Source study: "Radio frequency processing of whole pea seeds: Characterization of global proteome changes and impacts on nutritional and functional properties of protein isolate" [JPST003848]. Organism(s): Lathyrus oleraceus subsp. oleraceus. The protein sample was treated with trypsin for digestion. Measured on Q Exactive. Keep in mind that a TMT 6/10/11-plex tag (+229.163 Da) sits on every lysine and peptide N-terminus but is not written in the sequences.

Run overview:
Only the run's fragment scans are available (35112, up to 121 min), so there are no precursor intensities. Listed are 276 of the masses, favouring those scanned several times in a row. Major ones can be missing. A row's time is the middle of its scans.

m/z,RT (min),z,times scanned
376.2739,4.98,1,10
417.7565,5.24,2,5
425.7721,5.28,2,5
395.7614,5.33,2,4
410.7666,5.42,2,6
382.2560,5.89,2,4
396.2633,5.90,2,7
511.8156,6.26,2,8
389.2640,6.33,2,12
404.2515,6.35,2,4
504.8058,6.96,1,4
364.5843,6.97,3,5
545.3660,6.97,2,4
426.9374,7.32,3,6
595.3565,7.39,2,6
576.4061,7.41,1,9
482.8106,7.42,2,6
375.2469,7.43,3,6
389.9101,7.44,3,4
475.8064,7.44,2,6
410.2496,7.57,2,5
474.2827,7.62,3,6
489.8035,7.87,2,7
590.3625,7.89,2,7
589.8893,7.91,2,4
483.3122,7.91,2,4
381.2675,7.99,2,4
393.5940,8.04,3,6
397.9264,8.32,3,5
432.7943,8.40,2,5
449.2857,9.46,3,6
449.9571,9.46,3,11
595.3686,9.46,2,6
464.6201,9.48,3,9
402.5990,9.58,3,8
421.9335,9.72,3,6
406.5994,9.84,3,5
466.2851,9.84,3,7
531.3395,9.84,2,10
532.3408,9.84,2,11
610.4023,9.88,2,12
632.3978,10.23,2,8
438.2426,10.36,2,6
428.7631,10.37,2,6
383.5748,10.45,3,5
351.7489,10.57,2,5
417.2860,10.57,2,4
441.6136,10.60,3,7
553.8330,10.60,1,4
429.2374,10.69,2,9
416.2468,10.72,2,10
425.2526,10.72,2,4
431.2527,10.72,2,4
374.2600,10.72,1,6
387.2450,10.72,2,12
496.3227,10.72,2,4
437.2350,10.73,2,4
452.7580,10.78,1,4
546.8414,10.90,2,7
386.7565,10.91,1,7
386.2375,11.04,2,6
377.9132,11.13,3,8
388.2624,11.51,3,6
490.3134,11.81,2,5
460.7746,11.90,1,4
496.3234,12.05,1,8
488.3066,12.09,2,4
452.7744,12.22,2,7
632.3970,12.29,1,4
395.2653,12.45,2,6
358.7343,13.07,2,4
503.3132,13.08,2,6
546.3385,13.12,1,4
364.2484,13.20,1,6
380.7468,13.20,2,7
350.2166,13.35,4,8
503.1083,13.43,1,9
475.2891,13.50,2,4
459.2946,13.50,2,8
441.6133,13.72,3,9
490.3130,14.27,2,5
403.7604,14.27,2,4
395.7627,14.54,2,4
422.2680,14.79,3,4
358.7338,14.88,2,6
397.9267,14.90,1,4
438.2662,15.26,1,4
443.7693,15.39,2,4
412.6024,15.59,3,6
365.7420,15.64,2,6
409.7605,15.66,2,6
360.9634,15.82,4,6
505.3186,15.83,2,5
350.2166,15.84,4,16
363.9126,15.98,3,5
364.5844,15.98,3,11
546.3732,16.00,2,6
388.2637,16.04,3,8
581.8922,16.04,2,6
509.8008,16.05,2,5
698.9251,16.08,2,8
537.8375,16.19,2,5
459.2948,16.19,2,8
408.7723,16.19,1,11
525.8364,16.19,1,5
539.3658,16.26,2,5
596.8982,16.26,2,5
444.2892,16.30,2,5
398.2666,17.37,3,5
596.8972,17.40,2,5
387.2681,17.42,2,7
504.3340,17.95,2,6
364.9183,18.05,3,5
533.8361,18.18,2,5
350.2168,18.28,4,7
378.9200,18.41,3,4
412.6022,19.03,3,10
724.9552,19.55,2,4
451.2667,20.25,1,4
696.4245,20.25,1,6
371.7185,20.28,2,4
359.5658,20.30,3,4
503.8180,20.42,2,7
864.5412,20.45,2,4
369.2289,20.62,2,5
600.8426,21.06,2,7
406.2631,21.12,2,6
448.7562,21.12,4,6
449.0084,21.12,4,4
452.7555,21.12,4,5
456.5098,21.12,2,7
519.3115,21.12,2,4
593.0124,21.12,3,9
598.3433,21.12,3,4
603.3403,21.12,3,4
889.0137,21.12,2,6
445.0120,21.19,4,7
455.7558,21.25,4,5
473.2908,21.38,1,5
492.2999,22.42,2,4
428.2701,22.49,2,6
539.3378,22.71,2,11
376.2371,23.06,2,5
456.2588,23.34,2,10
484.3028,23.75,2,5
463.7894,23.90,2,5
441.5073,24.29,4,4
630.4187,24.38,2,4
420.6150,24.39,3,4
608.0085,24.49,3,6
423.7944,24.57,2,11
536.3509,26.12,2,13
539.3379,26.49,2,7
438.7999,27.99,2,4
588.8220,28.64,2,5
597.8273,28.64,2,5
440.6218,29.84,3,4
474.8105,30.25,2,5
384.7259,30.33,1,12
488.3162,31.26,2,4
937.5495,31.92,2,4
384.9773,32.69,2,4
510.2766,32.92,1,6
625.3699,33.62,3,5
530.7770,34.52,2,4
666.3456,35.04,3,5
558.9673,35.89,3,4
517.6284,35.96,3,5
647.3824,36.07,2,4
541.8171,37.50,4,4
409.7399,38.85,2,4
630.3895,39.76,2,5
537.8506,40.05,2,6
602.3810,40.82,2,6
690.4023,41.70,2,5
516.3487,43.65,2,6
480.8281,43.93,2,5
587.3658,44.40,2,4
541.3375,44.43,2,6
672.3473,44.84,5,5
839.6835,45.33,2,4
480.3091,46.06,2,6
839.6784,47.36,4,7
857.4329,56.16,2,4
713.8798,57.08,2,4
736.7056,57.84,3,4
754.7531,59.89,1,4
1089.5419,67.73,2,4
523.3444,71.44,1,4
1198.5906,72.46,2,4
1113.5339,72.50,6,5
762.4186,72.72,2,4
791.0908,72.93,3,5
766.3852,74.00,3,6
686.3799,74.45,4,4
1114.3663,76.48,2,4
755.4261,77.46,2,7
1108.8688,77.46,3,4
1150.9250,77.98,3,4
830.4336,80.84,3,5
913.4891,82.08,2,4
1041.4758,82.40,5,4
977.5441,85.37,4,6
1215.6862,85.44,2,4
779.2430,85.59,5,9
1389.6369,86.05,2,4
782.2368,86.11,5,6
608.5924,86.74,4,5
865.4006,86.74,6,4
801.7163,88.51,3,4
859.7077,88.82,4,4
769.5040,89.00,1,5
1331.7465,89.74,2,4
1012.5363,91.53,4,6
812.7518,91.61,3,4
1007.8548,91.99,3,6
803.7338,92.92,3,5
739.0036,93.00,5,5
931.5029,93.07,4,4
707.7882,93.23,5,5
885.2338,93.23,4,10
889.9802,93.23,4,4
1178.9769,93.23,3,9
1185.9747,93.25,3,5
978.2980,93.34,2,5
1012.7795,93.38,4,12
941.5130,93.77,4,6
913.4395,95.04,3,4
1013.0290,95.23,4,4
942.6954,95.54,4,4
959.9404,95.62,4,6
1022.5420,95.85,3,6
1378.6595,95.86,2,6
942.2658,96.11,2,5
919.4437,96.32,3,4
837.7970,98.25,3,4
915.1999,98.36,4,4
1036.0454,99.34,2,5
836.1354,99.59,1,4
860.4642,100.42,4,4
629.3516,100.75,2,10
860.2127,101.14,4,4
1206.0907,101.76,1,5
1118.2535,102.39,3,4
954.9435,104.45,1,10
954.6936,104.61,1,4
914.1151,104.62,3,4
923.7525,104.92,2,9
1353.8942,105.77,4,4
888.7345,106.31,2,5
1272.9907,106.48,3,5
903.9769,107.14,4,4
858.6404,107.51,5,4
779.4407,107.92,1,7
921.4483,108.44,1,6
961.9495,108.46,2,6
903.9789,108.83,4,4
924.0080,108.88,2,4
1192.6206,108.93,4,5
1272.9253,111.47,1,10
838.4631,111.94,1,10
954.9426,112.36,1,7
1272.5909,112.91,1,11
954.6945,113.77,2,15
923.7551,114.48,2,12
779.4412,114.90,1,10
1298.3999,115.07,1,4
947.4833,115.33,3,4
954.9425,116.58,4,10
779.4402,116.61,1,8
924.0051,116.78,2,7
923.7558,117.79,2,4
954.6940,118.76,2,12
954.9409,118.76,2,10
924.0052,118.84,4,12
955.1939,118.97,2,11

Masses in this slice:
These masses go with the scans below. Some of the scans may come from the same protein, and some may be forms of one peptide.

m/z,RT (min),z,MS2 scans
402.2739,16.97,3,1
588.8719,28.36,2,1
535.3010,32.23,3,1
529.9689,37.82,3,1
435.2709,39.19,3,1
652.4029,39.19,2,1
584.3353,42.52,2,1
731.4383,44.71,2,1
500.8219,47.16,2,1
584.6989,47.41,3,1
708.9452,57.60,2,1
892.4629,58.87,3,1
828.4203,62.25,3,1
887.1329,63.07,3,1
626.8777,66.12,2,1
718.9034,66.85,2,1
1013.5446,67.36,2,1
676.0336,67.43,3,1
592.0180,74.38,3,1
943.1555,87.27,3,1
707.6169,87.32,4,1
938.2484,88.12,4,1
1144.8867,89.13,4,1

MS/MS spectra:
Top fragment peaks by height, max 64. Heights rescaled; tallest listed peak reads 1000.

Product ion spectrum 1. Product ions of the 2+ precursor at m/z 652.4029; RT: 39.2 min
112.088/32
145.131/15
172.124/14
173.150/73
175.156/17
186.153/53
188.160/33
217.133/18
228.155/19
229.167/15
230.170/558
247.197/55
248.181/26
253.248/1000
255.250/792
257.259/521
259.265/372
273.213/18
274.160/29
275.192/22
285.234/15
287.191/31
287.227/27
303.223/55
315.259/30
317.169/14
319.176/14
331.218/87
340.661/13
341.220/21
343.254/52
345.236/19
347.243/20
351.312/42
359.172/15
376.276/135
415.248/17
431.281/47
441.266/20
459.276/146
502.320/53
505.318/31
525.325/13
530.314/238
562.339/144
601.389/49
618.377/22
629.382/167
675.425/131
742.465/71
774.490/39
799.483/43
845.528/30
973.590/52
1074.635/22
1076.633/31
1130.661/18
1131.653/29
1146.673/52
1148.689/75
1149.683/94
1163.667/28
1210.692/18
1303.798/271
Hits: {"TQAVLGEK": "confident"}
Protein: 40S ribosomal protein S3-3, variant 2 (KIW84_063434, A0A9D4W8Y6)
Fragment assignments:
mz,ion
376.276,y_1+
505.318,y_2+
562.339,y_3+
675.425,y_4+
774.490,y_5+
845.528,y_6+
973.590,y_7+
331.218,b_1+
459.276,b_2+
530.314,b_3+
629.382,b_4+
742.465,b_5+
799.483,b_6+
441.266,b_2-H2O+
303.223,a_1+
431.281,a_2+
502.320,a_3+
601.389,a_4+
1303.798,precursor+
341.220,int AVLG
230.170,tag ion

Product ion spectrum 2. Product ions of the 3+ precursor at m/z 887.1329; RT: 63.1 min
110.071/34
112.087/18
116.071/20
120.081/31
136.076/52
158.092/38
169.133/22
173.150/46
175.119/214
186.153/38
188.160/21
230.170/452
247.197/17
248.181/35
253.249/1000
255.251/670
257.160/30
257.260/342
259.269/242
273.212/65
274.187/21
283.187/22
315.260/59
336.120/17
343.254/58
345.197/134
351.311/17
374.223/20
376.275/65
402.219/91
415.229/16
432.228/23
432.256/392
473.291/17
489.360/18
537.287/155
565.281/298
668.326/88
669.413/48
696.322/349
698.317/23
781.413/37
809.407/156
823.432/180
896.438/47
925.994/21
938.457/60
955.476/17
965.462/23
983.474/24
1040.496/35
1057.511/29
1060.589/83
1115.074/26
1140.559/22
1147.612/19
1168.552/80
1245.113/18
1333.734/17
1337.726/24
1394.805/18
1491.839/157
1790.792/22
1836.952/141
Hits: {"DGYMISSGQPVKDYIDSAVR": "confident"}
Protein: 40S ribosomal protein S3-3, variant 2 (KIW84_063434, A0A9D4W8Y6)
Fragment assignments:
mz,ion
175.119,y_1+
274.187,y_2+
432.256,y_4+
823.432,y_7+
938.457,y_8+
1491.839,y_11+
925.994,y_15++
345.197,b_1+
402.219,b_2+
565.281,b_3+
696.322,b_4+
809.407,b_5+
896.438,b_6+
983.474,b_7+
1040.496,b_8+
1168.552,b_9+
1836.952,b_13+
158.092,y_1-NH3+
257.160,y_2-NH3+
415.229,y_4-NH3+
965.462,b_7-H2O+
374.223,a_2+
537.287,a_3+
668.326,a_4+
781.413,a_5+
955.476,a_7+
1140.559,a_9+
473.291,int KD
669.413,int PVKD
112.087,immonium R-NH3
136.076,immonium Y
230.170,tag ion

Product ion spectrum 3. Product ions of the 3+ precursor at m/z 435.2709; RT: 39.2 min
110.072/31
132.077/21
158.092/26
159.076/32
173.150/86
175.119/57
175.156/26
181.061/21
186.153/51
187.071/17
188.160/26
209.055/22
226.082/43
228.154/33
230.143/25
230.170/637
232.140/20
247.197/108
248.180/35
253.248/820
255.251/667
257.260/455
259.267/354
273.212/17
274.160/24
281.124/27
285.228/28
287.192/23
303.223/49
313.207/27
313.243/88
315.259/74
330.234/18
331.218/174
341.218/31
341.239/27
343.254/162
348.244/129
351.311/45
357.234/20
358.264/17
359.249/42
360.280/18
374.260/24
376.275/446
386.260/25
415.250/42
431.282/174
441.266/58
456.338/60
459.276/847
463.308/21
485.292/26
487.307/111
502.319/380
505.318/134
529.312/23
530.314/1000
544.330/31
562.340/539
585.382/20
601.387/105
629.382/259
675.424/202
The same neutral mass as scan 1, at another charge and at about the same time. Shared peaks include that scan's b_1+, b_2+, b_3+, b_4+, y_1+, y_2+, y_3+ and y_4+.
Hits: {"TQAVLGEK": "confident"}
Protein: 40S ribosomal protein S3-3, variant 2 (KIW84_063434, A0A9D4W8Y6)
Fragment assignments:
mz,ion
376.275,y_1+
505.318,y_2+
562.340,y_3+
675.424,y_4+
331.218,b_1+
459.276,b_2+
530.314,b_3+
629.382,b_4+
358.264,y_1-H2O+
359.249,y_1-NH3+
487.307,y_2-H2O+
544.330,y_3-H2O+
441.266,b_2-H2O+
303.223,a_1+
431.282,a_2+
502.319,a_3+
601.387,a_4+
159.076,int GE-CO
187.071,int GE
341.218,int AVLG
230.170,tag ion

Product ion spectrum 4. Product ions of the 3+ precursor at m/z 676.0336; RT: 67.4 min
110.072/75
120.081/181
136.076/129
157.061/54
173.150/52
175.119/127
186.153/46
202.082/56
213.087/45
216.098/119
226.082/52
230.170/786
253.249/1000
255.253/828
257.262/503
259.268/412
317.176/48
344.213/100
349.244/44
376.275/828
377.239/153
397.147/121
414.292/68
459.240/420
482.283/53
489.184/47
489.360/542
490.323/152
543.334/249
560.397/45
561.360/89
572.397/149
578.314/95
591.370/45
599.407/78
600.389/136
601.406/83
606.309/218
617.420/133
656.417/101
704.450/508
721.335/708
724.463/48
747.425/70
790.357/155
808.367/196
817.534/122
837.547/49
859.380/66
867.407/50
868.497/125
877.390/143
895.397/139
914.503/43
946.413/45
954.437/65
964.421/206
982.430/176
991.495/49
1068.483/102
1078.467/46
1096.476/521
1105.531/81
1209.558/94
Hits: {"NDFDSSSNLLSQLK": "confident"}
Protein: 26S proteasome non-ATPase regulatory subunit 8 A (KIW84_060552, A0A9D5A2Z4)
Fragment assignments:
mz,ion
376.275,y_1+
489.360,y_2+
617.420,y_3+
704.450,y_4+
817.534,y_5+
344.213,b_1+
459.240,b_2+
606.309,b_3+
721.335,b_4+
808.367,b_5+
895.397,b_6+
982.430,b_7+
1096.476,b_8+
1209.558,b_9+
599.407,y_3-H2O+
600.389,y_3-NH3+
790.357,b_5-H2O+
877.390,b_6-H2O+
964.421,b_7-H2O+
1078.467,b_8-H2O+
578.314,a_3+
867.407,a_6+
954.437,a_7+
1068.483,a_8+
202.082,int SN
216.098,int SQ
120.081,immonium F
230.170,tag ion

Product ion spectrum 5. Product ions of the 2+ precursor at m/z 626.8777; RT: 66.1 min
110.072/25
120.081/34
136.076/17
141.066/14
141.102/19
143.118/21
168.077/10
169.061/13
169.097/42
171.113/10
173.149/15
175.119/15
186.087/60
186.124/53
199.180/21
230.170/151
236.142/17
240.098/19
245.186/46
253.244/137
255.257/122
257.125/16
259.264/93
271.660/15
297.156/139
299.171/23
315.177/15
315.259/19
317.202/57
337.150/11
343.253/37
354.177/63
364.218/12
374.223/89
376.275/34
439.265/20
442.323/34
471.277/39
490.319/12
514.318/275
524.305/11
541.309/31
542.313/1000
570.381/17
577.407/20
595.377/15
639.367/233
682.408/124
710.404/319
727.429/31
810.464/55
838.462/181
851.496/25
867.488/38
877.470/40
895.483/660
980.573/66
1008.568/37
Hits: {"SGPAPAQGLIL": "confident"}
Protein: RRM domain-containing protein (KIW84_024009, A0A9D4YEH8)
Fragment assignments:
mz,ion
245.186,y_2+
317.202,b_1+
374.223,b_2+
471.277,b_3+
542.313,b_4+
639.367,b_5+
710.404,b_6+
838.462,b_7+
895.483,b_8+
1008.568,b_9+
524.305,b_4-H2O+
877.470,b_8-H2O+
514.318,a_4+
682.408,a_6+
810.464,a_7+
867.488,a_8+
980.573,a_9+
141.102,int PA-CO
143.118,int GL-CO
169.097,int PA
171.113,int GL
186.087,int QG
257.125,int AQG
297.156,int PAQ
299.171,int QGL
354.177,int PAQG
230.170,tag ion

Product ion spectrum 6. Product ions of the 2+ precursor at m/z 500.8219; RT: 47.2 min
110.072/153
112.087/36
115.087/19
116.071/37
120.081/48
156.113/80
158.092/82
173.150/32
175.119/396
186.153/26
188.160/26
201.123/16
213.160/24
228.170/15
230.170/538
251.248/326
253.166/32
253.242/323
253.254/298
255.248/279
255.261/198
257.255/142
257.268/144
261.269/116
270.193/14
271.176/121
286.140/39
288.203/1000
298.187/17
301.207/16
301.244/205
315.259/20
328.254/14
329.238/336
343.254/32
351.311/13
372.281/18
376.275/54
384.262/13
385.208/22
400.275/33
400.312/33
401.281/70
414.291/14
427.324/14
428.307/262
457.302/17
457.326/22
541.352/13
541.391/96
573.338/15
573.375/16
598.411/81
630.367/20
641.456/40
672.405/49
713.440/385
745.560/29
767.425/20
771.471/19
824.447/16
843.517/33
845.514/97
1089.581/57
Hits: {"VVLGDIR": "confident"}
Protein: phosphoenolpyruvate carboxylase (KIW84_056669, A0A9D5ALG0)
Fragment assignments:
mz,ion
175.119,y_1+
288.203,y_2+
573.338,y_5+
672.405,y_6+
329.238,b_1+
428.307,b_2+
541.391,b_3+
598.411,b_4+
713.440,b_5+
158.092,y_1-NH3+
270.193,y_2-H2O+
271.176,y_2-NH3+
301.244,a_1+
400.312,a_2+
213.160,int VL
286.140,int LGD
385.208,int VLGD
112.087,immonium R-NH3
230.170,tag ion

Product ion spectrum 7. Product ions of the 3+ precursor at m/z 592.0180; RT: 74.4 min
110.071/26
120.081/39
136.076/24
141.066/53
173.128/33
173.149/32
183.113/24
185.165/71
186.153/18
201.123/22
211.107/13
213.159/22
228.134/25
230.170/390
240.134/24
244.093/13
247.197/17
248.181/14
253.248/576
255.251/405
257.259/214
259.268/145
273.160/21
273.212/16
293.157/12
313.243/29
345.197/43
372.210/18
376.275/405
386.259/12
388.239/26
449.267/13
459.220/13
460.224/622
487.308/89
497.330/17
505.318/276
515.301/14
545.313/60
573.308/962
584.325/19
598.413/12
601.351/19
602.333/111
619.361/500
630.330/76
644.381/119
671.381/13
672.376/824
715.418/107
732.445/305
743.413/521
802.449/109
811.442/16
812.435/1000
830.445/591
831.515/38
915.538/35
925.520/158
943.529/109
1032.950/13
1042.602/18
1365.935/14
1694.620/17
Hits: {"DDLVASLVLNEK": "confident"}
Protein: Mitochondrial porin (KIW84_011940, A0A9D5BGC6)
Fragment assignments:
mz,ion
376.275,y_1+
505.318,y_2+
619.361,y_3+
732.445,y_4+
831.515,y_5+
345.197,b_1+
460.224,b_2+
573.308,b_3+
672.376,b_4+
743.413,b_5+
830.445,b_6+
943.529,b_7+
1042.602,b_8+
487.308,y_2-H2O+
601.351,y_3-H2O+
602.333,y_3-NH3+
812.435,b_6-H2O+
925.520,b_7-H2O+
545.313,a_3+
644.381,a_4+
715.418,a_5+
802.449,a_6+
915.538,a_7+
173.128,int SL-CO
183.113,int SL-H2O
185.165,int LV-CO
201.123,int SL
213.159,int LV
228.134,int LN
244.093,int NE
230.170,tag ion

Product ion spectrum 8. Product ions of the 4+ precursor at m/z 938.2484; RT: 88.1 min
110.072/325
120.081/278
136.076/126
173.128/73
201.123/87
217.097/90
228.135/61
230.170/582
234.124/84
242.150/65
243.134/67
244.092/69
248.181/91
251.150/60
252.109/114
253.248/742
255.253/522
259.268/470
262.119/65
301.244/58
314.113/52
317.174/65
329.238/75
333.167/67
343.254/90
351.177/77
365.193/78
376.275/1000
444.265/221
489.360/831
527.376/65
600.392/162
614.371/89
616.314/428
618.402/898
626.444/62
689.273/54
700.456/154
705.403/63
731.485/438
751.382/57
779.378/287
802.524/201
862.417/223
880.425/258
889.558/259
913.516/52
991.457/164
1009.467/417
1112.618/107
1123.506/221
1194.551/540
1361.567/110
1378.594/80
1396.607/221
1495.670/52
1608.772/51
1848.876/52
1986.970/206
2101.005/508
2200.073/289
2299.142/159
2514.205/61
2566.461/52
Hits: {"VDGDYTENASDVLQIHNVVTSLNFSAIEIK": "confident"}
Protein: G3BP-like protein (KIW84_031958, A0A9D5AY48)
Fragment assignments:
mz,ion
376.275,y_1+
489.360,y_2+
618.402,y_3+
731.485,y_4+
802.524,y_5+
889.558,y_6+
329.238,b_1+
444.265,b_2+
616.314,b_4+
779.378,b_5+
880.425,b_6+
1009.467,b_7+
1123.506,b_8+
1194.551,b_9+
1396.607,b_11+
1495.670,b_12+
1608.772,b_13+
1986.970,b_16+
2101.005,b_17+
2200.073,b_18+
2299.142,b_19+
600.392,y_3-H2O+
862.417,b_6-H2O+
991.457,b_7-H2O+
1378.594,b_11-H2O+
301.244,a_1+
751.382,a_5+
173.128,int VT-CO
201.123,int VT
228.135,int LN
234.124,int NF-CO
242.150,int LQ
243.134,int IE
244.092,int EN
251.150,int IH
252.109,int HN
262.119,int NF
351.177,int HNV
365.193,int IHN
110.072,immonium H
120.081,immonium F
136.076,immonium Y
230.170,tag ion

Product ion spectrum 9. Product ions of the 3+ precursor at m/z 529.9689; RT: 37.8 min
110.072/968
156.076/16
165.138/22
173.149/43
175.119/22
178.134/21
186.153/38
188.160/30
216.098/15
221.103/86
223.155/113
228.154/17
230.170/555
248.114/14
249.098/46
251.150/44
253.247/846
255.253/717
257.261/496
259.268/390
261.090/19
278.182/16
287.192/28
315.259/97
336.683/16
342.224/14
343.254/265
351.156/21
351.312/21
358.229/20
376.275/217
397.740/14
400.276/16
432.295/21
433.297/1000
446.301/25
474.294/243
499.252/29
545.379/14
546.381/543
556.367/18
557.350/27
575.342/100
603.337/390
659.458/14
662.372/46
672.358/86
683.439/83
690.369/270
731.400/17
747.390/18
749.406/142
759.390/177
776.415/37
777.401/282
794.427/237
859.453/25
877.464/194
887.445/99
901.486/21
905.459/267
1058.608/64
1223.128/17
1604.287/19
Hits: {"LMESSQHIGK": "confident"}
Protein: Enoyl reductase (ER) domain-containing protein (KIW84_015518, A0A9D5BR15)
Fragment assignments:
mz,ion
376.275,y_1+
433.297,y_2+
546.381,y_3+
683.439,y_4+
342.224,y_4++
343.254,b_1+
474.294,b_2+
603.337,b_3+
690.369,b_4+
777.401,b_5+
905.459,b_6+
397.740,y_5-NH3++
672.358,b_4-H2O+
759.390,b_5-H2O+
887.445,b_6-H2O+
315.259,a_1+
446.301,a_2+
575.342,a_3+
662.372,a_4+
749.406,a_5+
877.464,a_6+
216.098,int SQ
223.155,int HI-CO
251.150,int HI
261.090,int ME
110.072,immonium H
230.170,tag ion

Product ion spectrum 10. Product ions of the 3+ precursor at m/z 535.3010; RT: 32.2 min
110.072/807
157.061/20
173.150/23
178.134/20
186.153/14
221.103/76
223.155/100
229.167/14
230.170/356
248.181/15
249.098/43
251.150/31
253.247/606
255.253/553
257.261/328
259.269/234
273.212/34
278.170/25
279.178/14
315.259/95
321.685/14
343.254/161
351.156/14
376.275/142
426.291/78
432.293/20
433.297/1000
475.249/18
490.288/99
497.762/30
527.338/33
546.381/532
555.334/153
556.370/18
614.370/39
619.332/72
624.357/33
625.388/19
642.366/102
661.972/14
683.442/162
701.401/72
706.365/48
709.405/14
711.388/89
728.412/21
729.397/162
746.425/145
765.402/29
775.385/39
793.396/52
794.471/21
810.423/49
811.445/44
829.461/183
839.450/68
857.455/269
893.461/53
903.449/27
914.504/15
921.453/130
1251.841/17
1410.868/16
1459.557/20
Relative to scan 9, the neutral mass is about 16.00 Da heavier. Recurring here: that scan's b_1+, y_1+, y_2+, y_3+ and y_4+. Shifted by that mass: that scan's b_2+ to 490.288, b_3+ to 619.332, b_4+ to 706.365, b_5+ to 793.396, b_6+ to 921.453.
Hits: {"LM[Oxidation]ESSQHIGK": "confident"}
Protein: Enoyl reductase (ER) domain-containing protein (KIW84_015518, A0A9D5BR15)
Fragment assignments:
mz,ion
376.275,y_1+
433.297,y_2+
546.381,y_3+
683.442,y_4+
343.254,b_1+
490.288,b_2+
619.332,b_3+
706.365,b_4+
793.396,b_5+
921.453,b_6+
794.471,y_5-NH3+
426.291,b_2-CH4SO+
555.334,b_3-CH4SO+
642.366,b_4-CH4SO+
729.397,b_5-CH4SO+
775.385,b_5-H2O+
857.455,b_6-CH4SO+
903.449,b_6-H2O+
315.259,a_1+
765.402,a_5+
893.461,a_6+
223.155,int HI-CO
251.150,int HI
110.072,immonium H
230.170,tag ion

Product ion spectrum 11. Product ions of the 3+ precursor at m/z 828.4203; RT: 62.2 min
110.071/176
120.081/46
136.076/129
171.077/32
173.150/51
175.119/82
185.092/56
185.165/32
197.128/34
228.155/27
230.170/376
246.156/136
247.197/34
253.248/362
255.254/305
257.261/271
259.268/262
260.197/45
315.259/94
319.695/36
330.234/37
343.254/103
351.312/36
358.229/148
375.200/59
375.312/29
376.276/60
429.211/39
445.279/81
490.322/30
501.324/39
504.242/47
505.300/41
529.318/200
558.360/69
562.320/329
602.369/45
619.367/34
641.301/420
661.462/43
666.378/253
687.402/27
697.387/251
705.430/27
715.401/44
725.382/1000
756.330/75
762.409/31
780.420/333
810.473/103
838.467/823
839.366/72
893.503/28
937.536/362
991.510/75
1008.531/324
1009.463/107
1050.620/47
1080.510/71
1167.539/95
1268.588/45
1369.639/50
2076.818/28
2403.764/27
Hits: {"QFGYIVLTTSAGIM[Oxidation]DHEEAR": "confident"}
Protein: 40S ribosomal protein S15a-1 (KIW84_071294, A0A9D4VJ20)
Fragment assignments:
mz,ion
175.119,y_1+
246.156,y_2+
375.200,y_3+
504.242,y_4+
641.301,y_5+
756.330,y_6+
358.229,b_1+
505.300,b_2+
562.320,b_3+
725.382,b_4+
838.467,b_5+
937.536,b_6+
1050.620,b_7+
839.366,y_7-CH4SO+
1080.510,y_10-CH4SO+
1167.539,y_11-CH4SO+
1268.588,y_12-CH4SO+
1369.639,y_13-CH4SO+
330.234,a_1+
697.387,a_4+
810.473,a_5+
110.071,immonium H
120.081,immonium F
136.076,immonium Y
230.170,tag ion

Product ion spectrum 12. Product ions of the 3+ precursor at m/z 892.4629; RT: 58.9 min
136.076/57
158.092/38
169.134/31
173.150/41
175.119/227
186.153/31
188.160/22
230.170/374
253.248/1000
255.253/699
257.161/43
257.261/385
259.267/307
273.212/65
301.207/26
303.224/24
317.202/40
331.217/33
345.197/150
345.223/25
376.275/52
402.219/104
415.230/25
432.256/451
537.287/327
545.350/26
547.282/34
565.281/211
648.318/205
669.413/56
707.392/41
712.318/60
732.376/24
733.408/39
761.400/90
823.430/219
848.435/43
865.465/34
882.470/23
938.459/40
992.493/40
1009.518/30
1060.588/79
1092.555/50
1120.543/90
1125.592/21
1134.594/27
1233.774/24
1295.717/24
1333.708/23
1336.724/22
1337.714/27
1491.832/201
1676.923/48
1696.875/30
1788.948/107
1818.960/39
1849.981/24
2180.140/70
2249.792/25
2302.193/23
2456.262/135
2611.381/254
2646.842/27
Compared with scan 2, the neutral mass is about 15.99 Da heavier. Recurring here: that scan's b_1+, b_2+, b_3+, y_1+, y_4+, y_7+, y_8+ and y_11+. Moved by the same mass: that scan's b_4+ to 712.318.
Hits: {"DGYM[Oxidation]ISSGQPVKDYIDSAVR": "confident"}
Protein: 40S ribosomal protein S3-3, variant 2 (KIW84_063434, A0A9D4W8Y6)
Fragment assignments:
mz,ion
175.119,y_1+
345.223,y_3+
432.256,y_4+
547.282,y_5+
823.430,y_7+
938.459,y_8+
1295.717,y_9+
1491.832,y_11+
1676.923,y_13+
882.470,y_14++
345.197,b_1+
402.219,b_2+
565.281,b_3+
712.318,b_4+
158.092,y_1-NH3+
257.161,y_2-NH3+
415.230,y_4-NH3+
648.318,b_4-CH4SO+
761.400,b_5-CH4SO+
848.435,b_6-CH4SO+
992.493,b_8-CH4SO+
1120.543,b_9-CH4SO+
1788.948,b_13-CH4SO+
2180.140,b_16-CH4SO+
317.202,a_1+
537.287,a_3+
669.413,int PVKD
136.076,immonium Y
230.170,tag ion

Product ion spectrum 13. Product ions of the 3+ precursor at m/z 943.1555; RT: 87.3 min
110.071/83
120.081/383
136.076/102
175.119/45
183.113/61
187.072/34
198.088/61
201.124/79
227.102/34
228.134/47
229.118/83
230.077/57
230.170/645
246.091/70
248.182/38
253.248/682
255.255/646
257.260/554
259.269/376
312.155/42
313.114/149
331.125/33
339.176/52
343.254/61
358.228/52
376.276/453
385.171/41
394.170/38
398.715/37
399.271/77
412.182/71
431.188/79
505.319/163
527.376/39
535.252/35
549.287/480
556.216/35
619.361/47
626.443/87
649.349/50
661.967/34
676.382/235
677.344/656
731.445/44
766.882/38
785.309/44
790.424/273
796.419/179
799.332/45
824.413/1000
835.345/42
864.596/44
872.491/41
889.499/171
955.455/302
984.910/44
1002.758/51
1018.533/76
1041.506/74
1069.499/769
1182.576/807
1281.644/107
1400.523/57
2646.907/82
Hits: {"GFDQFMNLVVDNTVEVNGNEK": "confident"}
Protein: Sm protein G (KIW84_022129, A0A9D4Y9Z0)
Fragment assignments:
mz,ion
376.276,y_1+
505.319,y_2+
619.361,y_3+
676.382,y_4+
790.424,y_5+
889.499,y_6+
1018.533,y_7+
549.287,b_3+
677.344,b_4+
824.413,b_5+
955.455,b_6+
1069.499,b_7+
1182.576,b_8+
1281.644,b_9+
649.349,a_4+
796.419,a_5+
1041.506,a_7+
183.113,int TV-H2O
201.124,int TV
228.134,int NL
229.118,int VE
230.077,int DN
246.091,int MN
313.114,int DNT-H2O
331.125,int DNT
120.081,immonium F
230.170,tag ion

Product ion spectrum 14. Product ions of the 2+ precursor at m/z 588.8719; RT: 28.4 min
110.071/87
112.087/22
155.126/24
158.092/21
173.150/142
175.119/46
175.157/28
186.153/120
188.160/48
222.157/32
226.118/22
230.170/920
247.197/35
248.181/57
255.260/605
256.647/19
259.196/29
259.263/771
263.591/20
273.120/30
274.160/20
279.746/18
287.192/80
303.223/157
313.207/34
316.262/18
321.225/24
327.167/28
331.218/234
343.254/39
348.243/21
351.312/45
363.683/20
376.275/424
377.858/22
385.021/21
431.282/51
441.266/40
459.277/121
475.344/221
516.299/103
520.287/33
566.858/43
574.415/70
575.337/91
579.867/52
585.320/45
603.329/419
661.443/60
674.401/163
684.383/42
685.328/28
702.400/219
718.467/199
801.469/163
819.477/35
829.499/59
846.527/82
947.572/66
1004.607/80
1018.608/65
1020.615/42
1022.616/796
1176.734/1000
Hits: {"TQGSVVK": "confident"}
Protein: Late embryogenesis abundant protein (KIW84_024631, A0A9D4YJT2)
Fragment assignments:
mz,ion
376.275,y_1+
475.344,y_2+
574.415,y_3+
661.443,y_4+
718.467,y_5+
846.527,y_6+
331.218,b_1+
459.277,b_2+
516.299,b_3+
603.329,b_4+
702.400,b_5+
801.469,b_6+
829.499,y_6-NH3+
441.266,b_2-H2O+
585.320,b_4-H2O+
684.383,b_5-H2O+
303.223,a_1+
431.282,a_2+
575.337,a_4+
674.401,a_5+
579.867,precursor-H2O++
1176.734,precursor+
273.120,int QGS
230.170,tag ion

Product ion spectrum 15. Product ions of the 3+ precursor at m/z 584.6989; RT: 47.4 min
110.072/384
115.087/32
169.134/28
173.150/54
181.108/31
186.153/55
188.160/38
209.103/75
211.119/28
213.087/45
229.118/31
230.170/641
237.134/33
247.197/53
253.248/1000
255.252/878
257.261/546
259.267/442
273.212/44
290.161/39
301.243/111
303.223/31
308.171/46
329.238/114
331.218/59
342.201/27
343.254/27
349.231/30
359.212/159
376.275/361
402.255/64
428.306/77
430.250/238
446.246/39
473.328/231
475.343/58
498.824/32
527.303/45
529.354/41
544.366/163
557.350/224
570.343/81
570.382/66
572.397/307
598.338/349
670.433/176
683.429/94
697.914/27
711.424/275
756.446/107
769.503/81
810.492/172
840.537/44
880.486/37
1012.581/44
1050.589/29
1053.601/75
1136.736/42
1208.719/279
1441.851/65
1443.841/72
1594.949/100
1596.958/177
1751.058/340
Hits: {"VVEIVARPDAPK": "confident"}
Protein: NAD(P)-binding domain-containing protein (KIW84_041239, A0A9D4X7J3)
Fragment assignments:
mz,ion
376.275,y_1+
473.328,y_2+
544.366,y_3+
756.446,y_5+
329.238,b_1+
428.306,b_2+
557.350,b_3+
670.433,b_4+
769.503,b_5+
840.537,b_6+
498.824,b_7++
1208.719,b_9+
301.243,a_1+
529.354,a_3+
342.201,int VEI
230.170,tag ion

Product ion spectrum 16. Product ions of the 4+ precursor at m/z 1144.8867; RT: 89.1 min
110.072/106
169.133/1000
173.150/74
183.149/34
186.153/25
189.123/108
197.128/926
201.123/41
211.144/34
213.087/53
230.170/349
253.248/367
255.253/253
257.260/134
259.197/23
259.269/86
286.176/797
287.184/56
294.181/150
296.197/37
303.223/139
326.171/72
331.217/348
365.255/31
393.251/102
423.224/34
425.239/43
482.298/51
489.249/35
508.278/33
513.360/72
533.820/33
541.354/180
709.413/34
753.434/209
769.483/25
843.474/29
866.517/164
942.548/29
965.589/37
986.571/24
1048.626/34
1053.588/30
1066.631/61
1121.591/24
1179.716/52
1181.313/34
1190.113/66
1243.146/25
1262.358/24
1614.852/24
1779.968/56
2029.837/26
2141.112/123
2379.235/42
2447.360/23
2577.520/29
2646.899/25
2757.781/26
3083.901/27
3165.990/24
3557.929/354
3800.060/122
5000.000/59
Hits: {"TPLPDIVTIHTPKEEEEYIRPAAVVANDIEVPVPVPVA": "probable"}
Protein: 40S ribosomal protein S3-3, variant 2 (KIW84_063434, A0A9D4W8Y6)
Fragment assignments:
mz,ion
189.123,y_2+
286.176,y_3+
482.298,y_5+
331.217,b_1+
541.354,b_3+
753.434,b_5+
866.517,b_6+
965.589,b_7+
1066.631,b_8+
1179.716,b_9+
709.413,b_11++
1053.588,b_24+++
3557.929,b_28+
3800.060,b_30+
1048.626,b_8-H2O+
303.223,a_1+
513.360,a_3+
294.181,int PVP
296.197,int VPV
326.171,int LPD
393.251,int VPVP
423.224,int PLPD
425.239,int PDIV
110.072,immonium H
230.170,tag ion

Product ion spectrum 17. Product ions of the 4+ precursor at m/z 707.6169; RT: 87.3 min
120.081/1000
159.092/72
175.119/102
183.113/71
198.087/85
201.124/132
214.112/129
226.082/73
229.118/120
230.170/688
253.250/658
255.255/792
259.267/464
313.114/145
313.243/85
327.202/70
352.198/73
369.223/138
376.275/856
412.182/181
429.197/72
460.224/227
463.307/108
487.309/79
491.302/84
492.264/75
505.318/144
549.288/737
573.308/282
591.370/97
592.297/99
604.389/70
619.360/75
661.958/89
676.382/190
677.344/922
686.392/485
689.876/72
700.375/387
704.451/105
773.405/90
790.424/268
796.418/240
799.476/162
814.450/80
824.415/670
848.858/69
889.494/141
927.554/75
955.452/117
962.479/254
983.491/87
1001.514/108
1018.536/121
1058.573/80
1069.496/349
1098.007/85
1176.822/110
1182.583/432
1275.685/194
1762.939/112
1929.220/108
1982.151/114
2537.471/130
Same neutral mass as scan 13, at another charge and at about the same time. Shared peaks include that scan's b_8+, y_1+, y_2+, y_3+, y_4+, y_5+, y_6+ and y_7+.
Hits: {"GFDQFMNLVVDNTVEVNGNEK": "confident"}
Protein: Sm protein G (KIW84_022129, A0A9D4Y9Z0)
Fragment assignments:
mz,ion
376.275,y_1+
505.318,y_2+
619.360,y_3+
676.382,y_4+
790.424,y_5+
889.494,y_6+
1018.536,y_7+
549.288,b_3+
677.344,b_4+
824.415,b_5+
955.452,b_6+
1069.496,b_7+
1182.583,b_8+
487.309,y_2-H2O+
773.405,y_5-NH3+
1001.514,y_7-NH3+
796.418,a_5+
183.113,int TV-H2O
201.124,int TV
229.118,int VE
327.202,int NLV
120.081,immonium F
230.170,tag ion

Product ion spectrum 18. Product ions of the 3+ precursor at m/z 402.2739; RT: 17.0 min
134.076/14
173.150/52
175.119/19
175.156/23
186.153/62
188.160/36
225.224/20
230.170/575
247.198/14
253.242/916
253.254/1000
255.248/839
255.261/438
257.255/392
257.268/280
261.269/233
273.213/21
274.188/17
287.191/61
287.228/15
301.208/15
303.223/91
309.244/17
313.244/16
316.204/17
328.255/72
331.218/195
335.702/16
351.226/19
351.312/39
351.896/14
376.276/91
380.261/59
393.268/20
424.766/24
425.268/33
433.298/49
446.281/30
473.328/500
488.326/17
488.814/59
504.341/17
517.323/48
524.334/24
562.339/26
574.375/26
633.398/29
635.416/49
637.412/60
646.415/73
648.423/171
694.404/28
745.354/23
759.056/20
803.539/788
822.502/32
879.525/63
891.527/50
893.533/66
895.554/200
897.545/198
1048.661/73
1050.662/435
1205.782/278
Hits: unidentified

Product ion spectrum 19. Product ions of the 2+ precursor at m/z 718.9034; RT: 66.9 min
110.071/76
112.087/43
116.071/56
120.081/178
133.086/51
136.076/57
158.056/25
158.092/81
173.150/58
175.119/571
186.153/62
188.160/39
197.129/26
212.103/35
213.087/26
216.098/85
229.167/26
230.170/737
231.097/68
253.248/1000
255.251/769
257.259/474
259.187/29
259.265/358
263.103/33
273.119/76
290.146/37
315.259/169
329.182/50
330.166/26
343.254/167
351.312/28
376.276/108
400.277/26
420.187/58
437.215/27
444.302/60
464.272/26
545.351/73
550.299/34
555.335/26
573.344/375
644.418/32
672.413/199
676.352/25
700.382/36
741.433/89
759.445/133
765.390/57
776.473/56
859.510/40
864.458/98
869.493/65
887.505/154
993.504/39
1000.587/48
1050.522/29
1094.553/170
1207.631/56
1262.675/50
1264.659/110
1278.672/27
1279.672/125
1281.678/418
Hits: {"LTEVSQLFDR": "confident"}
Protein: 26S proteasome non-ATPase regulatory subunit 8 A (KIW84_060552, A0A9D5A2Z4)
Fragment assignments:
mz,ion
175.119,y_1+
290.146,y_2+
437.215,y_3+
550.299,y_4+
765.390,y_6+
864.458,y_7+
993.504,y_8+
1094.553,y_9+
343.254,b_1+
444.302,b_2+
573.344,b_3+
672.413,b_4+
759.445,b_5+
887.505,b_6+
1000.587,b_7+
1262.675,b_9+
158.092,y_1-NH3+
273.119,y_2-NH3+
420.187,y_3-NH3+
555.335,b_3-H2O+
741.433,b_5-H2O+
869.493,b_6-H2O+
315.259,a_1+
545.351,a_3+
644.418,a_4+
859.510,a_6+
329.182,int SQL
330.166,int TEV
112.087,immonium R-NH3
120.081,immonium F
230.170,tag ion

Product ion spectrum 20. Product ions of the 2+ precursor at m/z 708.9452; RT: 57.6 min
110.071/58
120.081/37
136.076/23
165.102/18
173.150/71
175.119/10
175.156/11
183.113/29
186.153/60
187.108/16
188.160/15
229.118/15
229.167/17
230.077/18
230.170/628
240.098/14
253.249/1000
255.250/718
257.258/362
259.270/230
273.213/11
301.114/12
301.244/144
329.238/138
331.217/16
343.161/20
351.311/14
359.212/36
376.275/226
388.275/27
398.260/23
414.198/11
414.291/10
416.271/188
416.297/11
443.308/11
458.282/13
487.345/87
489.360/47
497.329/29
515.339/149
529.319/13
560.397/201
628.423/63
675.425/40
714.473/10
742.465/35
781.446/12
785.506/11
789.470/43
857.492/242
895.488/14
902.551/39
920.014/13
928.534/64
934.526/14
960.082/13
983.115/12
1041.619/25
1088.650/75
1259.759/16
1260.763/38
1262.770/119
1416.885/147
Hits: {"VSVLNDALK": "confident"}
Protein: 40S ribosomal protein S15a-1 (KIW84_071294, A0A9D4VJ20)
Fragment assignments:
mz,ion
376.275,y_1+
489.360,y_2+
560.397,y_3+
675.425,y_4+
789.470,y_5+
902.551,y_6+
1088.650,y_8+
329.238,b_1+
416.271,b_2+
515.339,b_3+
628.423,b_4+
742.465,b_5+
857.492,b_6+
928.534,b_7+
1041.619,b_8+
398.260,b_2-H2O+
497.329,b_3-H2O+
301.244,a_1+
388.275,a_2+
487.345,a_3+
714.473,a_5+
1416.885,precursor+
301.114,int NDA
343.161,int LND
414.198,int LNDA
230.170,tag ion

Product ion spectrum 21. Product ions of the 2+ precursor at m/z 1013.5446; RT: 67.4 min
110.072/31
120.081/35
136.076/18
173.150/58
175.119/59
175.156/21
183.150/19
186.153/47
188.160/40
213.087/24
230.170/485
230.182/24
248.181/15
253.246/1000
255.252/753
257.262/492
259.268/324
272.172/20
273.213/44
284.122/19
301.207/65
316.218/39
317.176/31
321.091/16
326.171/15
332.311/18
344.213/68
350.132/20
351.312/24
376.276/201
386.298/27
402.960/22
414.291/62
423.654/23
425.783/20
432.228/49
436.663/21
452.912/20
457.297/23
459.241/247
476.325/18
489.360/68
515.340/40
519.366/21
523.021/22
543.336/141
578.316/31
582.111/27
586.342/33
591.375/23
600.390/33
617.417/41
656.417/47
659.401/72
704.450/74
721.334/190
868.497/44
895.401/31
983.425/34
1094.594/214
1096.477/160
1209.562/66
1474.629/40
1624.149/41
The same neutral mass as scan 4, in a different charge state and at about the same time. Shared peaks include that scan's b_4+, b_6+, b_8+, b_9+, y_1+, y_2+, y_3+ and y_4+.
Hits: {"NDFDSSSNLLSQLK": "confident"}
Protein: 26S proteasome non-ATPase regulatory subunit 8 A (KIW84_060552, A0A9D5A2Z4)
Fragment assignments:
mz,ion
376.276,y_1+
489.360,y_2+
617.417,y_3+
704.450,y_4+
344.213,b_1+
459.241,b_2+
721.334,b_4+
895.401,b_6+
1096.477,b_8+
1209.562,b_9+
600.390,y_3-NH3+
316.218,a_1+
578.316,a_3+
350.132,int FDS
120.081,immonium F
230.170,tag ion

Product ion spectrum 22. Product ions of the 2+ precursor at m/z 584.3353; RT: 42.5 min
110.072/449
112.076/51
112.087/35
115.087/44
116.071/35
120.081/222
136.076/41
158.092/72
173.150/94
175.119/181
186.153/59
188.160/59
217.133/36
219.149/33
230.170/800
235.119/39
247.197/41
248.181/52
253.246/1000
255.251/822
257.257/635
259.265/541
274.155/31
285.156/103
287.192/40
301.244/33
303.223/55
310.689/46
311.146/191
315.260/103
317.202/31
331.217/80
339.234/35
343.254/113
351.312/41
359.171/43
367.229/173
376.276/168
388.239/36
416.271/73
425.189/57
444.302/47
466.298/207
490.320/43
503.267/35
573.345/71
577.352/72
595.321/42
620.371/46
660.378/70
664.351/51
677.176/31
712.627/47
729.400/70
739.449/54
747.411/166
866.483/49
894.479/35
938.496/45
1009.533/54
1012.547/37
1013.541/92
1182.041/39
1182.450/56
Hits: {"TLESSFVR": "probable"}
Protein: Naringenin,2-oxoglutarate 3-dioxygenase (KIW84_043023, A0A9D4XGB9)
Fragment assignments:
mz,ion
175.119,y_1+
595.321,y_5+
331.217,b_1+
444.302,b_2+
573.345,b_3+
660.378,b_4+
747.411,b_5+
894.479,b_6+
158.092,y_1-NH3+
729.400,b_5-H2O+
303.223,a_1+
866.483,a_6+
112.087,immonium R-NH3
120.081,immonium F
230.170,tag ion

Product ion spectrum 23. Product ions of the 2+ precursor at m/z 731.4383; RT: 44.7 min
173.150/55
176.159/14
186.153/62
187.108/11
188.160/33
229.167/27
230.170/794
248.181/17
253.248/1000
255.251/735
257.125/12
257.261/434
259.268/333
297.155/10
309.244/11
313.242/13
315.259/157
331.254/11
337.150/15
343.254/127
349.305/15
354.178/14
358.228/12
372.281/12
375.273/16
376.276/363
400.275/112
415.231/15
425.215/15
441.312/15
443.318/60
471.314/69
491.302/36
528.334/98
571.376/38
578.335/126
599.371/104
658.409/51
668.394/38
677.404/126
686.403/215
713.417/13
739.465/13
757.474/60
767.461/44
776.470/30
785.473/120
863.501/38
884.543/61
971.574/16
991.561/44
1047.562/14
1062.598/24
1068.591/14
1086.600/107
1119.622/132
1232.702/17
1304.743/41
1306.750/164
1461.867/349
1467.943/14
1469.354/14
Hits: {"IGAGASVVSDK": "confident"}
Protein: RRM domain-containing protein (KIW84_024009, A0A9D4YEH8)
Fragment assignments:
mz,ion
376.276,y_1+
491.302,y_2+
578.335,y_3+
677.404,y_4+
776.470,y_5+
863.501,y_6+
991.561,y_8+
1062.598,y_9+
1119.622,y_10+
343.254,b_1+
400.275,b_2+
471.314,b_3+
528.334,b_4+
599.371,b_5+
686.403,b_6+
785.473,b_7+
884.543,b_8+
971.574,b_9+
1086.600,b_10+
668.394,b_6-H2O+
767.461,b_7-H2O+
1068.591,b_10-H2O+
315.259,a_1+
372.281,a_2+
443.318,a_3+
571.376,a_5+
658.409,a_6+
757.474,a_7+
1461.867,precursor+
257.125,int GAGA
230.170,tag ion

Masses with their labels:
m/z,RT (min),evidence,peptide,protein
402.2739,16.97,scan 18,unlabelled,-
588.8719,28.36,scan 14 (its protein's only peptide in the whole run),TQGSVVK,Late embryogenesis abundant protein (A0A9D4YJT2) (rests on one peptide)
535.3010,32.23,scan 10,LM[Oxidation]ESSQHIGK,Enoyl reductase (ER) domain-containing protein (A0A9D5BR15)
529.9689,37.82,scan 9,LMESSQHIGK,Enoyl reductase (ER) domain-containing protein (A0A9D5BR15)
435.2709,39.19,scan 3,TQAVLGEK,"40S ribosomal protein S3-3, variant 2 (A0A9D4W8Y6)"
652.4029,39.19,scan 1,TQAVLGEK,"40S ribosomal protein S3-3, variant 2 (A0A9D4W8Y6)"
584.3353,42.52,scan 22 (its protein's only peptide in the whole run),TLESSFVR,"Naringenin,2-oxoglutarate 3-dioxygenase (A0A9D4XGB9) (rests on one peptide)"
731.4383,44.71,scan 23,IGAGASVVSDK,RRM domain-containing protein (A0A9D4YEH8)
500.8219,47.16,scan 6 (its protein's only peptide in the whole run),VVLGDIR,phosphoenolpyruvate carboxylase (A0A9D5ALG0) (rests on one peptide)
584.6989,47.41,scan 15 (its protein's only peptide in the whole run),VVEIVARPDAPK,NAD(P)-binding domain-containing protein (A0A9D4X7J3) (rests on one peptide)
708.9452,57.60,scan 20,VSVLNDALK,40S ribosomal protein S15a-1 (A0A9D4VJ20)
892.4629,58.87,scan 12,DGYM[Oxidation]ISSGQPVKDYIDSAVR,"40S ribosomal protein S3-3, variant 2 (A0A9D4W8Y6)"
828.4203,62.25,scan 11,QFGYIVLTTSAGIM[Oxidation]DHEEAR,40S ribosomal protein S15a-1 (A0A9D4VJ20)
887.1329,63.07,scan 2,DGYMISSGQPVKDYIDSAVR,"40S ribosomal protein S3-3, variant 2 (A0A9D4W8Y6)"
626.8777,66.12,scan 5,SGPAPAQGLIL,RRM domain-containing protein (A0A9D4YEH8)
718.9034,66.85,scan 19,LTEVSQLFDR,26S proteasome non-ATPase regulatory subunit 8 A (A0A9D5A2Z4)
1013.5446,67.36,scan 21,NDFDSSSNLLSQLK,26S proteasome non-ATPase regulatory subunit 8 A (A0A9D5A2Z4)
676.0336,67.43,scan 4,NDFDSSSNLLSQLK,26S proteasome non-ATPase regulatory subunit 8 A (A0A9D5A2Z4)
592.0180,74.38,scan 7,DDLVASLVLNEK,Mitochondrial porin (A0A9D5BGC6)
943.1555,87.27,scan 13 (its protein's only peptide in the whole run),GFDQFMNLVVDNTVEVNGNEK,Sm protein G (A0A9D4Y9Z0) (rests on one peptide)
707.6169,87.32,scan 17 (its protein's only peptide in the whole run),GFDQFMNLVVDNTVEVNGNEK,Sm protein G (A0A9D4Y9Z0) (rests on one peptide)
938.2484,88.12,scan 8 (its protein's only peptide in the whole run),VDGDYTENASDVLQIHNVVTSLNFSAIEIK,G3BP-like protein (A0A9D5AY48) (rests on one peptide)
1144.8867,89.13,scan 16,TPLPDIVTIHTPKEEEEYIRPAAVVANDIEVPVPVPVA,"40S ribosomal protein S3-3, variant 2 (A0A9D4W8Y6)"

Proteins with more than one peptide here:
- Scans 1, 2, 3, 12 and 16: 3 peptides of 40S ribosomal protein S3-3, variant 2 (KIW84_063434, A0A9D4W8Y6). These scans cover residues 55-62, 154-173 and 202-239 of its 239 residues.
- Scans 4, 19 and 21: 2 peptides of 26S proteasome non-ATPase regulatory subunit 8 A (KIW84_060552, A0A9D5A2Z4). These scans cover residues 5-14 and 22-35 of its 267 residues.
- Scans 5 and 23: 2 peptides of RRM domain-containing protein (KIW84_024009, A0A9D4YEH8). These scans cover residues 172-182 and 286-296 of its 296 residues.
- Scans 11 and 20: 2 peptides of 40S ribosomal protein S15a-1 (KIW84_071294, A0A9D4VJ20). These scans cover residues 4-12 and 98-117 of its 130 residues.